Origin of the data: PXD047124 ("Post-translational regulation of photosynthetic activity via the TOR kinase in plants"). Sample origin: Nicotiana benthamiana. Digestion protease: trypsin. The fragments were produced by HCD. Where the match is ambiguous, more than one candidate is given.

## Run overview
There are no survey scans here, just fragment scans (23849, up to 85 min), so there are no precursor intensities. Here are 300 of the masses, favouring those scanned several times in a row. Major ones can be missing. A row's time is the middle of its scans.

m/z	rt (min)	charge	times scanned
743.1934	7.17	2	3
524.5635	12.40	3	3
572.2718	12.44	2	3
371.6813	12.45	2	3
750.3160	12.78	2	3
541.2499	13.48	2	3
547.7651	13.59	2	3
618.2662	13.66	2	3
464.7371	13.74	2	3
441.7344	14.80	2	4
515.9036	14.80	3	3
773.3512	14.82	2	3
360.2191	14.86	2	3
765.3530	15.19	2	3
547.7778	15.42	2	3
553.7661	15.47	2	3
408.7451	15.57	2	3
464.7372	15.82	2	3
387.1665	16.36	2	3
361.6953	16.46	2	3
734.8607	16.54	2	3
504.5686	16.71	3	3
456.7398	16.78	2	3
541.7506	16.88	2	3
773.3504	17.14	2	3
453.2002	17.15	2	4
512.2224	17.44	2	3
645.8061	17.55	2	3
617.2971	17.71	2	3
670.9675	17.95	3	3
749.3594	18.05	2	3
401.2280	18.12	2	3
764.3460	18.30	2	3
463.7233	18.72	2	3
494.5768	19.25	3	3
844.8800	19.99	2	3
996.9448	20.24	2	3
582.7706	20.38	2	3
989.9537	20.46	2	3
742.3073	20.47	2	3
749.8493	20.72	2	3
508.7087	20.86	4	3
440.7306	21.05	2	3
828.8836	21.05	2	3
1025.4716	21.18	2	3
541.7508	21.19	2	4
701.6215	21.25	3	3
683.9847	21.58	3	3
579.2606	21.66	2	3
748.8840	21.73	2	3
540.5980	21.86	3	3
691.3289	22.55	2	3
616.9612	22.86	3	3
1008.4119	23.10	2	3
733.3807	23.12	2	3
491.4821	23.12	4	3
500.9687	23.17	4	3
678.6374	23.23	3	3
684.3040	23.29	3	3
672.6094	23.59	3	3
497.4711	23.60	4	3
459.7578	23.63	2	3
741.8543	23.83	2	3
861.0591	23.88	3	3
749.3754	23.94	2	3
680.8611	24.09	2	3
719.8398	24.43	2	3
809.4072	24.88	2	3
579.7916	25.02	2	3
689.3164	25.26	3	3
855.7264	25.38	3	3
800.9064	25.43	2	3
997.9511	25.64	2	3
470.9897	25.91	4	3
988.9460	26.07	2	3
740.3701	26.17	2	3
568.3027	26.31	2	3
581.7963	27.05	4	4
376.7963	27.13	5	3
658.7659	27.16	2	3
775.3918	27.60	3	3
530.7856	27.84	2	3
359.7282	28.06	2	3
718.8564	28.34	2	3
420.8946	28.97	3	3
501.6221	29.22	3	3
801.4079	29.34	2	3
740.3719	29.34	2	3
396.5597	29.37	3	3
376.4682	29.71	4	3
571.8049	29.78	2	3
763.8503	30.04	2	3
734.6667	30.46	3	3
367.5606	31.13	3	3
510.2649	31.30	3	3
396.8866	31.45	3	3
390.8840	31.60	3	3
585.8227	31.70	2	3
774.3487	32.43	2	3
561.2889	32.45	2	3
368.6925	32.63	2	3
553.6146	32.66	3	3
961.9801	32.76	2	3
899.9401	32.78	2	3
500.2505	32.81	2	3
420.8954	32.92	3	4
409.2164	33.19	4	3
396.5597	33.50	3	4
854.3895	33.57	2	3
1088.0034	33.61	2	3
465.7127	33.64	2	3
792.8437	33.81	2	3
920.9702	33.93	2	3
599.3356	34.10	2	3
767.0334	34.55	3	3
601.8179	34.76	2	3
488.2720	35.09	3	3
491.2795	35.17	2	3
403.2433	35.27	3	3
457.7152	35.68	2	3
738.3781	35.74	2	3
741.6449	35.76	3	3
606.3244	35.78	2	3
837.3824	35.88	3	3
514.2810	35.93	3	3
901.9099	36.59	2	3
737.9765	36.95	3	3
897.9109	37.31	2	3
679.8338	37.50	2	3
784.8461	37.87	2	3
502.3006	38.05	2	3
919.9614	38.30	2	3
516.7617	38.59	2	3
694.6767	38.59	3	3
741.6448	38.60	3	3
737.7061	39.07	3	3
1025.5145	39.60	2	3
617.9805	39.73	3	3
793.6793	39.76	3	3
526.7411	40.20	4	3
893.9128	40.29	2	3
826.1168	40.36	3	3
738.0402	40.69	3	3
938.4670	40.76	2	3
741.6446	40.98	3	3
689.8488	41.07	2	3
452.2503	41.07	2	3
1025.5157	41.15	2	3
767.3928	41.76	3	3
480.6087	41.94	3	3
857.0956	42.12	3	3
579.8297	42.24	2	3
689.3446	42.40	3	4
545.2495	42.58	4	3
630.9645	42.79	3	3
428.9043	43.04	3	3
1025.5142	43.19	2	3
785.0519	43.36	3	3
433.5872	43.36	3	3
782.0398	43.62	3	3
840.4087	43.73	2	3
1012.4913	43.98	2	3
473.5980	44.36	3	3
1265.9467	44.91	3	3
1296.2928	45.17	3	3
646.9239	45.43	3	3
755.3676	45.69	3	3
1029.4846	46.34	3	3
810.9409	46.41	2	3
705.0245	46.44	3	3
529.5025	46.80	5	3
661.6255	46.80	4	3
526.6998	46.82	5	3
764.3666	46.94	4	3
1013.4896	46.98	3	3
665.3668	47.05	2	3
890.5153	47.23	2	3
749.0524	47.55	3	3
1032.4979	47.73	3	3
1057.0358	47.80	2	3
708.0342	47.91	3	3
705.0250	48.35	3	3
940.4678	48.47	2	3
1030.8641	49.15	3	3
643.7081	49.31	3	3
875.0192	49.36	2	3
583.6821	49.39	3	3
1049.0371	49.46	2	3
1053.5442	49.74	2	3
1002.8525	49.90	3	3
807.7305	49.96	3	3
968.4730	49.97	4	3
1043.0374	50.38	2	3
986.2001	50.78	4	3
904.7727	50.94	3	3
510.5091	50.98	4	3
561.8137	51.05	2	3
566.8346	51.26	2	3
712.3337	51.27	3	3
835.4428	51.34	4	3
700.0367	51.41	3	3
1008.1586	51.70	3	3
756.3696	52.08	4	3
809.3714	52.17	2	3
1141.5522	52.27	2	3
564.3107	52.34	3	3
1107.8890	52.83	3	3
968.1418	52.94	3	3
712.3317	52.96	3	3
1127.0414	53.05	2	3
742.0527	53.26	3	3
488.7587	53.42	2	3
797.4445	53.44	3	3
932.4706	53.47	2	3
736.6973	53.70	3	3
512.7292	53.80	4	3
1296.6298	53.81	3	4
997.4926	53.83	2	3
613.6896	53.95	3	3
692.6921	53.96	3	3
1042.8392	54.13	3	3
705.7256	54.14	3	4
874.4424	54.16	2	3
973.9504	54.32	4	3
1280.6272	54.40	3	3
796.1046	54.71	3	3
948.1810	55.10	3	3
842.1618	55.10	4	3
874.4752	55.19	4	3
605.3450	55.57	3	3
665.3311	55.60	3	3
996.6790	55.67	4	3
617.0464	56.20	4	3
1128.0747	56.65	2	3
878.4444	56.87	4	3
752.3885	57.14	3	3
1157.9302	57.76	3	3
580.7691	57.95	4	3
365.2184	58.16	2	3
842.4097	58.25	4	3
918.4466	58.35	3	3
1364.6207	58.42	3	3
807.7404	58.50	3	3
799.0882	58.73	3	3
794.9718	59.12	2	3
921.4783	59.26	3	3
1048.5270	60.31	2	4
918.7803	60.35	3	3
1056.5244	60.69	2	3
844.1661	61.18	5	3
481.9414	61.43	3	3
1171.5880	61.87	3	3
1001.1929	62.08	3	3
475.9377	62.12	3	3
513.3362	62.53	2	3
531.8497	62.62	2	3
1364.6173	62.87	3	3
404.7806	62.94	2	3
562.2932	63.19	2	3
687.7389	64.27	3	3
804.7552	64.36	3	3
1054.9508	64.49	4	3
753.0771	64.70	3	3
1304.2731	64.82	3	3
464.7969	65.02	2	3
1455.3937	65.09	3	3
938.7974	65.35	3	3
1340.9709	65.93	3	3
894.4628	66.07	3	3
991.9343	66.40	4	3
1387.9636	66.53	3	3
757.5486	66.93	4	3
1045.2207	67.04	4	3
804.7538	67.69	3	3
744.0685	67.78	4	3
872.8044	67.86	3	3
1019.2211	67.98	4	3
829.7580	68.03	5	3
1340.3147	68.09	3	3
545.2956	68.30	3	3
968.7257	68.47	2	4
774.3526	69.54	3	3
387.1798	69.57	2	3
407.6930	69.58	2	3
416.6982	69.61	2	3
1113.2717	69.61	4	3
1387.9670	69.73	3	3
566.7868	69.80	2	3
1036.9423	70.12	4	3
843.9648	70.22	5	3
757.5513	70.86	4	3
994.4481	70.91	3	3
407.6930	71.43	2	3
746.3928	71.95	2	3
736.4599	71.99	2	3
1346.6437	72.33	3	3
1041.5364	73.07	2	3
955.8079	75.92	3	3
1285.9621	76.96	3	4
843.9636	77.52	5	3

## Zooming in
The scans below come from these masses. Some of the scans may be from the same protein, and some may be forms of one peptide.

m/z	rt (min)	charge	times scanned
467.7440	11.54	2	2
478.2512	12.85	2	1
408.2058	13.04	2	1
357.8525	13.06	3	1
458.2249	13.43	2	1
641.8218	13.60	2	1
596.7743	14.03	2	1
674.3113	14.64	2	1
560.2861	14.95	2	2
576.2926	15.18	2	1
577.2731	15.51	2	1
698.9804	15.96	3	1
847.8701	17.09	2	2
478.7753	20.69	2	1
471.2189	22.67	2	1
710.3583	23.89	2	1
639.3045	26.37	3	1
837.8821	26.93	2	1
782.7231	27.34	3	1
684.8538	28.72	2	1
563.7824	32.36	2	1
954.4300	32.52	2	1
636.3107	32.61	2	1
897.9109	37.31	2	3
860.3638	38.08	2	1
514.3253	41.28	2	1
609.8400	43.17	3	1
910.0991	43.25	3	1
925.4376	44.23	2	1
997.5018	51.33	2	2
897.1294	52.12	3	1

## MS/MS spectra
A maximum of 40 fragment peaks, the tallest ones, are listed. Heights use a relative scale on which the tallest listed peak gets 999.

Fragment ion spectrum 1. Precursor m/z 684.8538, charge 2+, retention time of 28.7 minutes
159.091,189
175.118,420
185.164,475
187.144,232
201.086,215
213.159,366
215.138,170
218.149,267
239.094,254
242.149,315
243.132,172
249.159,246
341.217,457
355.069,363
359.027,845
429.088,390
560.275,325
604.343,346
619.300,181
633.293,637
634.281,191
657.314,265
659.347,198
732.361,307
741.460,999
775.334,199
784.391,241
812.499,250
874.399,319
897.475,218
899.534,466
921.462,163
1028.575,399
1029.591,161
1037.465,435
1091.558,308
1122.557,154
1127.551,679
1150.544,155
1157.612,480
Ion assignments:
  1127.551 y11
  242.149 b2
  619.300 y12-H2O 2+
Likeliest peptide: IQGSSDFSVLTSK (low)

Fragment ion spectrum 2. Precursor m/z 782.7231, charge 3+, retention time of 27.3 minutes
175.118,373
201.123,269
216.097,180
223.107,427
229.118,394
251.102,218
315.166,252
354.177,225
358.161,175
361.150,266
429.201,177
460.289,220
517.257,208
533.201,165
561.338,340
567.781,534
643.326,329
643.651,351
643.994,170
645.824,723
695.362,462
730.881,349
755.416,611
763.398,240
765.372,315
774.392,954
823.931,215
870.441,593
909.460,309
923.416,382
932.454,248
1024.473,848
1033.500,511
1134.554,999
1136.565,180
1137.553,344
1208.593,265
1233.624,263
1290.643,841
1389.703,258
Ion assignments: no assignments
Likeliest peptide: unknown

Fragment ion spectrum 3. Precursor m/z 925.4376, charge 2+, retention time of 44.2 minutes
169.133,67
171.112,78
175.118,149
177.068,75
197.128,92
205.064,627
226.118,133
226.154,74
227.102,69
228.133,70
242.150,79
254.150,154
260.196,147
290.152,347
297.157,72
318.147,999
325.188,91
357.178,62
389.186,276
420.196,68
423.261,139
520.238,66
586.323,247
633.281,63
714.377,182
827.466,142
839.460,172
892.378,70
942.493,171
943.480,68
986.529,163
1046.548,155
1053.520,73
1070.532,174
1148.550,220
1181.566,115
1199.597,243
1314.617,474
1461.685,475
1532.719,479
Ion assignments:
  260.196 y2
  423.261 y3
  586.323 y4
  714.377 y5
  827.466 y6
  942.493 y7
  1199.597 y9
  1314.617 y10
  1461.685 y11
  1532.719 y12
  205.064 b2
  318.147 b3
  389.186 b4
  1053.520 y8-NH3
  1181.566 y9-H2O
  254.150 b3-CH4SO
  325.188 b4-CH4SO
  177.068 a2
  290.152 a3
  171.112 GL internal
  242.150 LQ internal
  357.178 QDL internal
  520.238 DLQY internal
Likeliest peptide: M[Oxidation]GLAFDEQDLQYYIK (high)

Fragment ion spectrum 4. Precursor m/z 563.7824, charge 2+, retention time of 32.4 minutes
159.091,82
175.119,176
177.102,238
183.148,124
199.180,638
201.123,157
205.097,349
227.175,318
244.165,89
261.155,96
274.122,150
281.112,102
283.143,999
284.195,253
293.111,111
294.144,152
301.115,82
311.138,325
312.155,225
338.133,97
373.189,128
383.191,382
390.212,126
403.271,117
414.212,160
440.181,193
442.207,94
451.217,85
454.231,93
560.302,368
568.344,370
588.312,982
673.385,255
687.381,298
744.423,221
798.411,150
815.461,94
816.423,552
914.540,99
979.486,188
Ion assignments:
  390.212 y3
  588.312 y5
  687.381 y6
  816.423 y7
  979.486 y8
  311.138 b2
  440.181 b3
  373.189 y3-NH3
  798.411 y7-H2O
  283.143 a2
  293.111 YE internal
  442.207 PTGW internal
  159.091 immonium W
Likeliest peptide: FYEVPTGWK (high)

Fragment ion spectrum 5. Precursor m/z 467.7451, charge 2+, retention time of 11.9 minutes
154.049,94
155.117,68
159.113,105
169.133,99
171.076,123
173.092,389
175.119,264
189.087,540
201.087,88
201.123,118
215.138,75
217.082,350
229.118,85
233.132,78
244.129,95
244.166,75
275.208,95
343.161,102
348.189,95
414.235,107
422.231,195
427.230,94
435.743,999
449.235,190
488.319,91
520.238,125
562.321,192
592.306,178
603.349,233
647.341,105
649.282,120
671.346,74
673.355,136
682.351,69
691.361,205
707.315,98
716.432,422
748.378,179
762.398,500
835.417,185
Ion assignments:
  348.189 y3
  449.235 y4
  562.321 y5
  691.361 y6
  762.398 y7
  173.092 b2
  244.129 b3
  673.355 y6-H2O
Likeliest peptide: TAAELTSNK (high)

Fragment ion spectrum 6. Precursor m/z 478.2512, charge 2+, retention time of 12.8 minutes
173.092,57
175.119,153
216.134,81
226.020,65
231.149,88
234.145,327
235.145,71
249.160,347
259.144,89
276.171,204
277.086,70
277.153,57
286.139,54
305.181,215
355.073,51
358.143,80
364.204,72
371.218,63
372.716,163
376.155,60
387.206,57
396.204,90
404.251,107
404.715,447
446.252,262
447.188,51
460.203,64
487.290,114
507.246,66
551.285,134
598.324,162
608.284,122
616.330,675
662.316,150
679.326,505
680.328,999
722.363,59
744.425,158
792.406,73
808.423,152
Ion assignments:
  234.145 y2
  305.181 y3
  404.251 y4
  551.285 y5
  680.328 y6
  808.423 y7
  404.715 y7 2+
  276.171 b2
  216.134 y2-H2O
  487.290 y5-CH4SO
  616.330 y6-CH4SO
  662.316 y6-H2O
  744.425 y7-CH4SO
  372.716 y7-CH4SO 2+
  396.204 y7-NH3 2+
  259.144 b2-NH3
  387.206 b3-H2O
  446.252 precursor-CH4SO 2+
  277.086 EM[Oxidation] internal
  358.143 EM[Oxidation]V-H2O internal
  376.155 EM[Oxidation]V internal
  447.188 EM[Oxidation]VA internal
Likeliest peptide: FKEM[Oxidation]VASK (high)

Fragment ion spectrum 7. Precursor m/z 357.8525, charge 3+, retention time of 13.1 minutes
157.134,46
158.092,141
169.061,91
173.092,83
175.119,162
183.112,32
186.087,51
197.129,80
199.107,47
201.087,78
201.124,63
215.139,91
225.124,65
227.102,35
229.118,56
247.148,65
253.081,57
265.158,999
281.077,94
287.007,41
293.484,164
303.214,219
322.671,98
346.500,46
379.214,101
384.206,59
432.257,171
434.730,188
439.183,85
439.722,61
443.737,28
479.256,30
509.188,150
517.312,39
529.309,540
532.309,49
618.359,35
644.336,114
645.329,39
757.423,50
Ion assignments:
  175.119 y1
  303.214 y2
  432.257 y3
  529.309 y4
  265.158 y4 2+
  644.336 y5
  322.671 y5 2+
  757.423 y6
  379.214 y6 2+
  443.737 y7 2+
  479.256 y8 2+
  186.087 b2
  434.730 y7-H2O 2+
  169.061 b2-NH3
  158.092 a2
  173.092 AE-CO internal
  199.107 PE-CO internal
  201.087 AE internal
  201.124 LD-CO internal
  227.102 PE internal
  229.118 LD internal
Likeliest peptide: NAELDPEKR (high)

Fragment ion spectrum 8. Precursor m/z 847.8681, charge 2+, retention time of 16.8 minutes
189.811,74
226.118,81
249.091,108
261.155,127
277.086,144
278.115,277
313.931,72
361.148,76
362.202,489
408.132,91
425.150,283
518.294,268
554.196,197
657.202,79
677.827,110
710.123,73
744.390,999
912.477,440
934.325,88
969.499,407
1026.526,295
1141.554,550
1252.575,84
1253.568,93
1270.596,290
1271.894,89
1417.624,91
Ion assignments:
  261.155 y2
  362.202 y3
  518.294 y5
  744.390 y7
  912.477 y9
  969.499 y10
  1026.526 y11
  1141.554 y12
  1270.596 y13
  1417.624 y14
  278.115 b2
  425.150 b3
  554.196 b4
  1252.575 y13-H2O
  1253.568 y13-NH3
  934.325 b9-NH3
  226.118 GPA internal
  249.091 M[Oxidation]E-CO internal
  277.086 M[Oxidation]E internal
Likeliest peptide: YNM[Oxidation]EN[Deamidated]GGPAPEGVTNK (high)

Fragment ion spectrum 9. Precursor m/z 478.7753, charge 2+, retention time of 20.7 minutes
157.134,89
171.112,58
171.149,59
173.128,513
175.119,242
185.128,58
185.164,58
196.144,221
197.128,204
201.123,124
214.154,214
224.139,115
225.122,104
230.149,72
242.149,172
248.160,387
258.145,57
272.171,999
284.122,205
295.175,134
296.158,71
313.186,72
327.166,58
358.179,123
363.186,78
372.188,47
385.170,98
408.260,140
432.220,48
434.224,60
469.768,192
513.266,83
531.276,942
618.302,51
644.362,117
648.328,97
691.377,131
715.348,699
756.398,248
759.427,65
Ion assignments:
  248.160 y2
  363.186 y3
  434.224 y4
  531.276 y5
  644.362 y6
  242.149 b2
  313.186 b3
  230.149 y2-H2O
  513.266 y5-H2O
  224.139 b2-H2O
  225.122 b2-NH3
  295.175 b3-H2O
  296.158 b3-NH3
  408.260 b4-H2O
  691.377 b7-H2O
  214.154 a2
  469.768 precursor-H2O 2+
  157.134 LA-CO internal
  185.128 LA internal
  284.122 PAD internal
  385.170 PADT internal
Likeliest peptide: QLALPADTK (high)

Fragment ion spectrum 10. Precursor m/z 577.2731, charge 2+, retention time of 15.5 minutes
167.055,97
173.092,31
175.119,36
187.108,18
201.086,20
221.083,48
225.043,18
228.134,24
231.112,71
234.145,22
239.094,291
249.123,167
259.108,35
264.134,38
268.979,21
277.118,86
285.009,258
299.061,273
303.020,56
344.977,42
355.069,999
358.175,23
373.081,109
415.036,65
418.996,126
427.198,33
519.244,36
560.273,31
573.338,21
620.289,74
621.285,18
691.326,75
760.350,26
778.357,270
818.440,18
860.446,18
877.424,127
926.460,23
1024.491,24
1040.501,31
Ion assignments:
  519.244 y4
  620.289 y5
  691.326 y6
  778.357 y7
  877.424 y8
  1024.491 y9
  277.118 b2
  760.350 y7-H2O
  259.108 b2-H2O
  358.175 b3-H2O
  249.123 a2
Likeliest peptide: EFVSATNEEK (high)

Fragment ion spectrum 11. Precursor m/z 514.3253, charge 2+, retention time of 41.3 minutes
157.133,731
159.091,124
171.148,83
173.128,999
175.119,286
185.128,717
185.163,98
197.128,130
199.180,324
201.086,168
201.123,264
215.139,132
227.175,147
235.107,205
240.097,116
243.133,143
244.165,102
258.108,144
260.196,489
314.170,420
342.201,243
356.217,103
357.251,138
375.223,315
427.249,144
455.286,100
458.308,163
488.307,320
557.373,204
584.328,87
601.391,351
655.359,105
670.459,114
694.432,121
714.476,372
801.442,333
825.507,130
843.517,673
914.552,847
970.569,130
Ion assignments:
  260.196 y2
  375.223 y3
  488.307 y4
  601.391 y5
  714.476 y6
  843.517 y7
  914.552 y8
  185.128 b2
  314.170 b3
  825.507 y7-H2O
  157.133 a2
  199.180 LL-CO internal
  201.086 AE internal
  215.139 EL-CO internal
  227.175 LL internal
  243.133 EL internal
  342.201 LLD internal
  356.217 ELL internal
  455.286 LLLD internal
Likeliest peptide: IAELLLDLK (high)

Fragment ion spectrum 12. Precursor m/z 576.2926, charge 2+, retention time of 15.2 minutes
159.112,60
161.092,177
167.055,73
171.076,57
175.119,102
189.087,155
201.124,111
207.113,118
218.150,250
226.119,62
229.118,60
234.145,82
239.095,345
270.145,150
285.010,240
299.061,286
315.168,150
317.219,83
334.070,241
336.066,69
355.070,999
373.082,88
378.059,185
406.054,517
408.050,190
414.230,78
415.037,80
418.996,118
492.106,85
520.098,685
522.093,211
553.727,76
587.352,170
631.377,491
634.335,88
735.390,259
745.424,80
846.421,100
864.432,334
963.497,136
Ion assignments:
  234.145 y2
  634.335 y6
  735.390 y7
  864.432 y8
  963.497 y9
  189.087 b2
  846.421 y8-H2O
  171.076 b2-H2O
  270.145 b3-H2O
  161.092 a2
Likeliest peptide: TSVETADTISK (high)

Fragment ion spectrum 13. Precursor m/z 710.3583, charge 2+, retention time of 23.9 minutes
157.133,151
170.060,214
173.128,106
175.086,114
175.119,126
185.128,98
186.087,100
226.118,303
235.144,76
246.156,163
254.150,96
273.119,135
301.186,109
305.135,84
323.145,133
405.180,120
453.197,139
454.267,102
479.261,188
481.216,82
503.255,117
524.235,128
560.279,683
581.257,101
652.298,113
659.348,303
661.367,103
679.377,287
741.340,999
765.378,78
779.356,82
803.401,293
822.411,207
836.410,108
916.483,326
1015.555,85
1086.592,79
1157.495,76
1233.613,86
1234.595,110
Ion assignments:
  175.119 y1
  803.401 y8
  916.483 y9
  1015.555 y10
  1086.592 y11
  405.180 b4
Likeliest peptide: VSM[Oxidation]AVIGTINGEGR (fairly high)

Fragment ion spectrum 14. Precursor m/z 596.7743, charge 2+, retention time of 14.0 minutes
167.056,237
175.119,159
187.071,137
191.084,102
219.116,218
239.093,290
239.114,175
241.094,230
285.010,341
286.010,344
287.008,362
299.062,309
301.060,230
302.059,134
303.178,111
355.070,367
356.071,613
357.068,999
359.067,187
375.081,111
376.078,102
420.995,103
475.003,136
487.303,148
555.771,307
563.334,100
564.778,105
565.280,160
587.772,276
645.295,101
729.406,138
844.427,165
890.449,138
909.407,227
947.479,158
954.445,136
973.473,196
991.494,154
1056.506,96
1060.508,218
Ion assignments:
  175.119 y1
  303.178 y2
  487.303 y4
  729.406 y6
  844.427 y7
  973.473 y8
  1060.508 y9
  191.084 a2
  587.772 precursor-NH3 2+
Likeliest peptide: MSEDNQALQR at M+1 (high)

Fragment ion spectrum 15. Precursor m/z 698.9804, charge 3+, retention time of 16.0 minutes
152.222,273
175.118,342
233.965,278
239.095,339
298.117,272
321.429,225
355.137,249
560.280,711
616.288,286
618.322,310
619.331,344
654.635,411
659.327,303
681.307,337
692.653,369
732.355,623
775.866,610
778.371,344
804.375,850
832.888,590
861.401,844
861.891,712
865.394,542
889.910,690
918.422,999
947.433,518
Ion assignments: no assignments
Likeliest peptide: no reliable match

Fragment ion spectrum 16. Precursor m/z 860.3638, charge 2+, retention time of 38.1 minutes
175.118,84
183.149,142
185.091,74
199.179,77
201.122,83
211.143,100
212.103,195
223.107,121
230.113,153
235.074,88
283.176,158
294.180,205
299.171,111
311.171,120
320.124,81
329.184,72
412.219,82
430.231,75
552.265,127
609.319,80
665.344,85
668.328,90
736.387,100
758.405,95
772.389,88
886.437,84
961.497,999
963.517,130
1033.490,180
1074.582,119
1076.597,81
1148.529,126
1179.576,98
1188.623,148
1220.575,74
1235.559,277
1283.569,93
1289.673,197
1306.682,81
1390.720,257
Ion assignments:
  294.180 y2
  609.319 y5
  772.389 y6
  886.437 y7
  1033.490 y8
  1148.529 y9
  1235.559 y10
  320.124 b3-H2O
  223.107 a2
Likeliest peptide: YSSM[Oxidation]SDFNYDSIFK (high)
Likely also present: AGTVTTNIPQAIEEFK (2+), giving b3 230.113, b4 329.184, b5 430.231, y4 552.265, y6 736.387, b8 758.405, y8 961.497, y9 1074.582, y10 1188.623, y11 1289.673, y12 1390.720

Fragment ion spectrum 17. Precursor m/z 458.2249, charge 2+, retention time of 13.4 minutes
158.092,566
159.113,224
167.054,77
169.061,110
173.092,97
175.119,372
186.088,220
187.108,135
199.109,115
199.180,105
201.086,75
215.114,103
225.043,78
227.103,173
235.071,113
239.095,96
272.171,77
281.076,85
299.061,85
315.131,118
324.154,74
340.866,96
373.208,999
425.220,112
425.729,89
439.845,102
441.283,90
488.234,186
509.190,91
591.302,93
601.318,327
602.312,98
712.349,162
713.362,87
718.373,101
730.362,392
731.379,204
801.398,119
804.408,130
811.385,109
Relative to scan 7, the neutral mass is about 156.10 Da lighter. Shared peaks include scan 7's b2. Shifted by that mass: that scan's y4 to 373.208 (y3 here), y5 to 488.234 (y4 here), y6 to 601.318 (y5 here).
Ion assignments:
  373.208 y3
  488.234 y4
  601.318 y5
  730.362 y6
  801.398 y7
  186.088 b2
  315.131 b3
  712.349 y6-H2O
  169.061 b2-NH3
  158.092 a2
  173.092 AE-CO internal
  199.109 PE-CO internal
  201.086 AE internal
  227.103 PE internal
Likeliest peptide: NAELDPEK (high)

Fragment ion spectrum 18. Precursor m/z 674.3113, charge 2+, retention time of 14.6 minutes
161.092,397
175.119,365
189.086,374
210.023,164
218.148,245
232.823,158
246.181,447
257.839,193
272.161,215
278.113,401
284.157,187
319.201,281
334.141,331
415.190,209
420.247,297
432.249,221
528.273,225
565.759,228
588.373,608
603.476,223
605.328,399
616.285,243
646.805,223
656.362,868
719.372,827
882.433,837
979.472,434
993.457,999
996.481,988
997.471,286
Ion assignments:
  218.148 y2
  319.201 y3
  420.247 y4
  605.328 y6
  719.372 y7
  882.433 y8
  996.481 y9
  189.086 b2
  334.141 b3-H2O
  161.092 a2
  278.113 YN internal
Likeliest peptide: TSYNYNNATTAK (high)

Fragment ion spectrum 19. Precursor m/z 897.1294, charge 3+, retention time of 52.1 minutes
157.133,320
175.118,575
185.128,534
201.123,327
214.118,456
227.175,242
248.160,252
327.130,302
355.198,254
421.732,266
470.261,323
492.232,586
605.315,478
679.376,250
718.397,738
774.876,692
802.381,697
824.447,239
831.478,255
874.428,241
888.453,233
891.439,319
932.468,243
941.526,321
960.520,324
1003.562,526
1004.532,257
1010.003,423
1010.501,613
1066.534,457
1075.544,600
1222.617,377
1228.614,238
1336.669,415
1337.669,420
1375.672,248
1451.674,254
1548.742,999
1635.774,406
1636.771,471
Ion assignments: no assignments
Likeliest peptide: unknown

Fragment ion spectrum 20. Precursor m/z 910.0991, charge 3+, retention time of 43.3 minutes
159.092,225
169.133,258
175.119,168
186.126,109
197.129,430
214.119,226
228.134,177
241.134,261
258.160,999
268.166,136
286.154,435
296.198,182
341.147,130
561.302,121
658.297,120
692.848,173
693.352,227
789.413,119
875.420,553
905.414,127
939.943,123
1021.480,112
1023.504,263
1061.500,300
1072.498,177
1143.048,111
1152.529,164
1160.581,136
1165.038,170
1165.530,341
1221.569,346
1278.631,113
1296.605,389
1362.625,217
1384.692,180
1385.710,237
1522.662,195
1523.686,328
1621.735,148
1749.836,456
Ion assignments:
  175.119 y1
  561.302 y4
  789.413 y6
  1023.504 y8
  1296.605 y11
  1749.836 y15
  875.420 y15 2+
  939.943 y16 2+
  1021.480 y17 2+
  1165.038 y20 2+
  1221.569 y21 2+
  286.154 b2
  258.160 a2
  228.134 NL internal
  341.147 PEN internal
  159.092 immonium W
  1165.530 y20 2+ M+1
Likeliest peptide: WVLGETYEPENLGSESFLDEEKR at M+1 (fairly high)

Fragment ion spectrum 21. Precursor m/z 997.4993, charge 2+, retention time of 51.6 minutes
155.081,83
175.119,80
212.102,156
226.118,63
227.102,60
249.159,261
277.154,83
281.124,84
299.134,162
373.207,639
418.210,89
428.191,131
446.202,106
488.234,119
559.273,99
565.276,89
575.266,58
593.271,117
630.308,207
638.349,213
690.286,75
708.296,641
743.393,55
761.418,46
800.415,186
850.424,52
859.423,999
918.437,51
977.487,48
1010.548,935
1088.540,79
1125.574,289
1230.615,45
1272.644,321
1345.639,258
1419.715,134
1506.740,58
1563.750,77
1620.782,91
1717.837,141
Ion assignments:
  373.207 y3
  488.234 y4
  559.273 y5
  630.308 y6
  743.393 y7
  800.415 y8
  1010.548 y10
  1125.574 y11
  1272.644 y12
  1419.715 y13
  1620.782 y16
  1717.837 y17
  859.423 y17 2+
  277.154 b2
  850.424 y17-H2O 2+
  249.159 a2
  155.081 PG internal
  212.102 PGG internal
  227.102 PE internal
  299.134 PGGS internal
  446.202 PGGSF internal
  593.271 PGGSFF internal
Likeliest peptide: LYPGGSFFDPLGLAADPEK (high)

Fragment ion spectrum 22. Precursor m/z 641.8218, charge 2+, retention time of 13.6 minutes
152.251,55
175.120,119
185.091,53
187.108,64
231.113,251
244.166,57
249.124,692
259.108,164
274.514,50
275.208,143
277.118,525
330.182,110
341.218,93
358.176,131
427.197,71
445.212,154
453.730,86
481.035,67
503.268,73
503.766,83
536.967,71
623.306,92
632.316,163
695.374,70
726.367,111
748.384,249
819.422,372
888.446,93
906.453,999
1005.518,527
Ion assignments:
  275.208 y2
  748.384 y6
  819.422 y7
  906.453 y8
  453.730 y8 2+
  1005.518 y9
  503.268 y9 2+
  277.118 b2
  888.446 y8-H2O
  259.108 b2-H2O
  358.176 b3-H2O
  445.212 b4-H2O
  249.124 a2
  632.316 precursor-H2O 2+
  187.108 VS internal
  503.766 y9 2+ M+1
Likeliest peptide: EFVSATNEEKK at M+1 (high)

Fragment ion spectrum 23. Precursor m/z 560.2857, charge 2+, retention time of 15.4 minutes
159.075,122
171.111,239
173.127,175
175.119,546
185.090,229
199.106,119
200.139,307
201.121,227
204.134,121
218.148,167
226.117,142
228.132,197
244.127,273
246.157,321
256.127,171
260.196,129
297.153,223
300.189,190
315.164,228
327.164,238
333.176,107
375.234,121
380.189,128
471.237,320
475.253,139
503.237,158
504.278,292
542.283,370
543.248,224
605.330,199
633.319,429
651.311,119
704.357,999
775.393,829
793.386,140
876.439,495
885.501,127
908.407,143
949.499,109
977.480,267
Ion assignments:
  175.119 y1
  375.234 y3
  504.278 y4
  633.319 y5
  704.357 y6
  775.393 y7
  876.439 y8
  977.480 y9
  244.127 b3
  226.117 b3-H2O
  327.164 b4-H2O
  173.127 IS-CO internal
  201.121 IS internal
Likeliest peptide: AATTAAEEISR (high)

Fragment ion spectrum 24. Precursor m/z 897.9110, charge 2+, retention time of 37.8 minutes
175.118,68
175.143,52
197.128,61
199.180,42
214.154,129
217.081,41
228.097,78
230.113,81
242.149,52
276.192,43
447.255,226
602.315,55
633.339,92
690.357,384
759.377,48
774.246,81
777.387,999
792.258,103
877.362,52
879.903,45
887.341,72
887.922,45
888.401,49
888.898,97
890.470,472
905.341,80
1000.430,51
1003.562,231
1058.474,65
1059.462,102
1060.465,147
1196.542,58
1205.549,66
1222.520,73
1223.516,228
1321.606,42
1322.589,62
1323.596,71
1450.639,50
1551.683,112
Ion assignments:
  175.118 y1
  1058.474 y8
  1205.549 y9
  217.081 b2
  888.401 precursor-NH3 2+
  888.898 precursor-NH3 2+ M+1
Likeliest peptide: TDKDQFYEEVTFDR at M+2 (medium)

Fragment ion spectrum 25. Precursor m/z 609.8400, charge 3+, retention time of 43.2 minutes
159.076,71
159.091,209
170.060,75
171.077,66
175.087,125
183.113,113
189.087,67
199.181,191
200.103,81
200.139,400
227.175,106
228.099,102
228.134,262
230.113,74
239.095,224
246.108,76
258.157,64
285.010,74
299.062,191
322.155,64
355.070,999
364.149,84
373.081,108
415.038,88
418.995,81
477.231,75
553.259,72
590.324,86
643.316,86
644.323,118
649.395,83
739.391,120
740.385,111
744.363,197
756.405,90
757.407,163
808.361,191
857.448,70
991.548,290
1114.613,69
Ion assignments: no assignments
Likeliest peptide: no confident match

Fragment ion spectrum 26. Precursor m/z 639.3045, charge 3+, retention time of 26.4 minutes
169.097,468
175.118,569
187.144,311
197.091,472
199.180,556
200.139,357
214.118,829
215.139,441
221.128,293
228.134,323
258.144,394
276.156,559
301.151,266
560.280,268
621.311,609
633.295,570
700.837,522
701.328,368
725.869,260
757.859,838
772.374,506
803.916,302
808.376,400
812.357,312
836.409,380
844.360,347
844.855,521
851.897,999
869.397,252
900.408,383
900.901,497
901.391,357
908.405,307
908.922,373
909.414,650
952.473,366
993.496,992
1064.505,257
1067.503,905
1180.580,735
Ion assignments:
  276.156 y2
  952.473 y7
  1067.503 y8
  1180.580 y9
  700.837 y11 2+
  757.859 y12 2+
  808.376 y13 2+
  851.897 y14 2+
  908.922 y15 2+
  214.118 b2
  301.151 b3
  258.144 y2-H2O
  772.374 y6-NH3
  900.408 y15-NH3 2+
  197.091 b2-NH3
  633.295 precursor-H2O 3+
Likeliest peptide: VNSTNGYIDYDRLEEK (high)

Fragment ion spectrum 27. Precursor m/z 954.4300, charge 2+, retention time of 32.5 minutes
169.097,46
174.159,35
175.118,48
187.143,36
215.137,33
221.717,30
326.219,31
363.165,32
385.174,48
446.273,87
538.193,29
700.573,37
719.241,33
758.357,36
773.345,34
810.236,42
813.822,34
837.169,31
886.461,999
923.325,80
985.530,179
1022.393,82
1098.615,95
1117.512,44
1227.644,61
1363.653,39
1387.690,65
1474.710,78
Ion assignments:
  175.118 y1
  446.273 y4
  886.461 y8
  985.530 y9
  1098.615 y10
  1227.644 y11
  1387.690 y12
  1474.710 y13
  810.236 b7
  923.325 b8
  1022.393 b9
Likeliest peptide: AN[Deamidated]SC[Carbamidomethyl]SC[Carbamidomethyl]ELVPEVDTAVR (fairly high)

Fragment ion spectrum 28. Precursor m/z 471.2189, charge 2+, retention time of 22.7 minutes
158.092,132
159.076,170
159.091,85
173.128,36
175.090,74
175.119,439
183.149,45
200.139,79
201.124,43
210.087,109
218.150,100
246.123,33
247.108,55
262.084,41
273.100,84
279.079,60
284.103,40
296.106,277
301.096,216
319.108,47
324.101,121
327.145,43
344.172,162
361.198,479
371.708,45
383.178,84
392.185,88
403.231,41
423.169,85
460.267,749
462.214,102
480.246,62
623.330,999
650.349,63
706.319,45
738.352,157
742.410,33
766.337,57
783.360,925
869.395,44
Ion assignments:
  175.119 y1
  361.198 y2
  460.267 y3
  623.330 y4
  783.360 y5
  392.185 y5 2+
  159.076 b2
  319.108 b3
  158.092 y1-NH3
  344.172 y2-NH3
  766.337 y5-NH3
  301.096 b3-H2O
  462.214 precursor-H2O 2+
  262.084 TC[Carbamidomethyl] internal
  296.106 C[Carbamidomethyl]Y-CO internal
  324.101 C[Carbamidomethyl]Y internal
  423.169 C[Carbamidomethyl]YV internal
  159.091 immonium W
Likeliest peptide: GTC[Carbamidomethyl]YVWR (high)

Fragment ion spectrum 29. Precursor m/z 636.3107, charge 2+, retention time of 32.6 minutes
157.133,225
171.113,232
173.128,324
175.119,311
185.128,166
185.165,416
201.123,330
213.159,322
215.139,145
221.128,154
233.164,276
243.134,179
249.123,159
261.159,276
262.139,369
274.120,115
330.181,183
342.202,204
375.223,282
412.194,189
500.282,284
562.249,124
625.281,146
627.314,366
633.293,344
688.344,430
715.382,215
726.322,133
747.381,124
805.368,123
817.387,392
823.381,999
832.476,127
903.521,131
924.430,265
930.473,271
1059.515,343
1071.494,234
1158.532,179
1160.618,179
Ion assignments:
  262.139 y2
  625.281 y5
  726.322 y6
  823.381 y7
  412.194 y7 2+
  924.430 y8
  1071.494 y9
  1158.532 y10
  201.123 b2
  805.368 y7-H2O
  330.181 b3-H2O
  173.128 a2
  562.249 PTFTD internal
Likeliest peptide: LSFTPTFTDDK (high)

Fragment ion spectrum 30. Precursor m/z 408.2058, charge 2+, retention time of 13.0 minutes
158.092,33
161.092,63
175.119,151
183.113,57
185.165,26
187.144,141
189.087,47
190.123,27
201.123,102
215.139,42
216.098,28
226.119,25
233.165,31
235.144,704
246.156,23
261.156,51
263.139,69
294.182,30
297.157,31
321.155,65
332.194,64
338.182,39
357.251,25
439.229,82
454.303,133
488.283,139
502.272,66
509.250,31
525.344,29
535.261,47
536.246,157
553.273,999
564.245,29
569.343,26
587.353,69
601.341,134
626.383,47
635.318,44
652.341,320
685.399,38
Ion assignments:
  175.119 y1
  553.273 y5
  652.341 y6
  263.139 b2
  158.092 y1-NH3
  535.261 y5-H2O
  536.246 y5-NH3
  635.318 y6-NH3
  235.144 a2
Likeliest peptide: YVSYAGR (fairly high)

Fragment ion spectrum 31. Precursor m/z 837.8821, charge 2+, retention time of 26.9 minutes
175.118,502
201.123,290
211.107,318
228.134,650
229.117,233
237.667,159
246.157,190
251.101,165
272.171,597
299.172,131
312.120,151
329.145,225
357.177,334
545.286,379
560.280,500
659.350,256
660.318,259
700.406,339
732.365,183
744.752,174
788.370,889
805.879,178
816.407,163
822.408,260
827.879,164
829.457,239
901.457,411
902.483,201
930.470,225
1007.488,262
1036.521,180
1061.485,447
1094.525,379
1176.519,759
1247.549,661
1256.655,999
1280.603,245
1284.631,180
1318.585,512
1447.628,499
Ion assignments:
  175.118 y1
  272.171 y2
  545.286 y4
  660.318 y5
  788.370 y7
  901.457 y8
  1061.485 y9
  1176.519 y10
  1247.549 y11
  1318.585 y12
  1447.628 y13
  228.134 b2
  357.177 b3
  211.107 b2-NH3
  329.145 QEA internal
Likeliest peptide: VQEAADC[Carbamidomethyl]LGADC[Carbamidomethyl]IPR (high)

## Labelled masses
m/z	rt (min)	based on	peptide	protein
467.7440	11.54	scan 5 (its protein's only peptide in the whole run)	TAAELTSNK	UGT71AT2 (rests on one peptide)
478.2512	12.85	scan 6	FKEM[Oxidation]VASK	NbACO2a
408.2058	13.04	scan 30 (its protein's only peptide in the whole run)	YVSYAGR	Uncharacterized protein LOC104239309 (A0A1U7XRF7) (rests on one peptide)
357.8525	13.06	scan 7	NAELDPEKR	Chlorophyll a-b binding protein, chloroplastic (A0A1U7Z0W2)
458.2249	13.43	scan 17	NAELDPEK	Chlorophyll a-b binding protein, chloroplastic (A0A1U7Z0W2)
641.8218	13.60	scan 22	EFVSATNEEKK at M+1	protein disulfide-isomerase (A0A1U7UN03)
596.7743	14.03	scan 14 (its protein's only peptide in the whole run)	MSEDNQALQR at M+1	Protein IQ-DOMAIN 1-like isoform X1 (A0A1U7VMG3) (rests on one peptide)
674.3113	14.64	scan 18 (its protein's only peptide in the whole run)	TSYNYNNATTAK	Uncharacterized protein LOC104222188 (A0A1U7VV09) (rests on one peptide)
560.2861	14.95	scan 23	AATTAAEEISR	Uncharacterized protein LOC104246216 (A0A1U7YAY6)
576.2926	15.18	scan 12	TSVETADTISK	a variant or close relative of 2-carboxy-D-arabinitol-1-phosphatase (A0A1U7YK31)
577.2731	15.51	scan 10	EFVSATNEEK	protein disulfide-isomerase (A0A1U7UN03)
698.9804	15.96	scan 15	no label	-
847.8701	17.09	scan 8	YNM[Oxidation]EN[Deamidated]GGPAPEGVTNK	a variant or close relative of Phosphoglucomutase, cytoplasmic (A0AC58UKD0)
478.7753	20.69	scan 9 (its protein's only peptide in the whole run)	QLALPADTK	Acyl carrier protein (A0A1U7VMB2) (rests on one peptide)
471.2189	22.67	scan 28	GTC[Carbamidomethyl]YVWR	Target of rapamycin complex subunit LST8 (A0A1U7VYJ0)
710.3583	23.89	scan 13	VSM[Oxidation]AVIGTINGEGR	phosphoribosylformylglycinamidine synthase (A0A1U7XCC3)
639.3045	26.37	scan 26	VNSTNGYIDYDRLEEK	Serine hydroxymethyltransferase (A0A1S4ARC4)
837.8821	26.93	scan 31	VQEAADC[Carbamidomethyl]LGADC[Carbamidomethyl]IPR	2-carboxy-D-arabinitol-1-phosphatase (A0A1U7YK31)
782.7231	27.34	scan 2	no label	-
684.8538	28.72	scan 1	IQGSSDFSVLTSK (uncertain)	2-carboxy-D-arabinitol-1-phosphatase (A0A1U7YK31), if the peptide is right
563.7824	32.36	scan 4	FYEVPTGWK	a variant or close relative of Phosphoglucomutase, cytoplasmic (A0AC58UKD0)
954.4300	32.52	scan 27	AN[Deamidated]SC[Carbamidomethyl]SC[Carbamidomethyl]ELVPEVDTAVR	Target of rapamycin complex subunit LST8 (A0A1U7VYJ0)
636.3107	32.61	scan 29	LSFTPTFTDDK	phosphoribosylformylglycinamidine synthase (A0A1U7XCC3)
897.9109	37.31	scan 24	TDKDQFYEEVTFDR at M+2 (uncertain)	Uncharacterized protein LOC104246216 (A0A1U7YAY6), if the peptide is right
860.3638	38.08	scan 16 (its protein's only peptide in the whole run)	YSSM[Oxidation]SDFNYDSIFK	Auxilin-related protein 2-like (A0A1U7YPC3) (rests on one peptide)
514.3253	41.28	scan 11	IAELLLDLK	2-carboxy-D-arabinitol-1-phosphatase (A0A1U7YK31)
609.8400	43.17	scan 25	no label	-
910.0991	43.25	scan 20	WVLGETYEPENLGSESFLDEEKR at M+1	phosphoribosylformylglycinamidine synthase (A0A1U7XCC3)
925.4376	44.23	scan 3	M[Oxidation]GLAFDEQDLQYYIK	phosphoribosylformylglycinamidine synthase (A0A1U7XCC3)
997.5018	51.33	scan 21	LYPGGSFFDPLGLAADPEK	Chlorophyll a-b binding protein, chloroplastic (A0A1U7Z0W2)
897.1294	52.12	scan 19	no label	-

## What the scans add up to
- Scans 3, 13, 20 and 29: 4 peptides of phosphoribosylformylglycinamidine synthase (LOC104236313, A0A1U7XCC3, Nicotiana sylvestris). These scans cover residues 141-163, 273-287, 666-679 and 1120-1130 of its 1407 residues.
- Scans 4 and 8: 2 peptides of Phosphoglucomutase, cytoplasmic (LOC107798006, A0AC58UKD0, Nicotiana tabacum) or of its close relatives.
- Scans 7, 17 and 21: 3 peptides of Chlorophyll a-b binding protein, chloroplastic (LOC104249763, A0A1U7Z0W2, Nicotiana sylvestris). These scans cover residues 200-227 of its 284 residues.
- Scans 10 and 22: 2 peptides of protein disulfide-isomerase (LOC104210357, A0A1U7UN03, Nicotiana sylvestris). These scans cover residues 276-286 of its 359 residues.
- Scans 11, 12 and 31: 3 peptides of 2-carboxy-D-arabinitol-1-phosphatase (LOC104247890, A0A1U7YK31, Nicotiana sylvestris) or of its close relatives. Scan 1 may belong here too.
- Scans 27 and 28: 2 peptides of Target of rapamycin complex subunit LST8 (LOC104218311, A0A1U7VYJ0, Nicotiana sylvestris). These scans cover residues 151-167 and 185-191 of its 316 residues.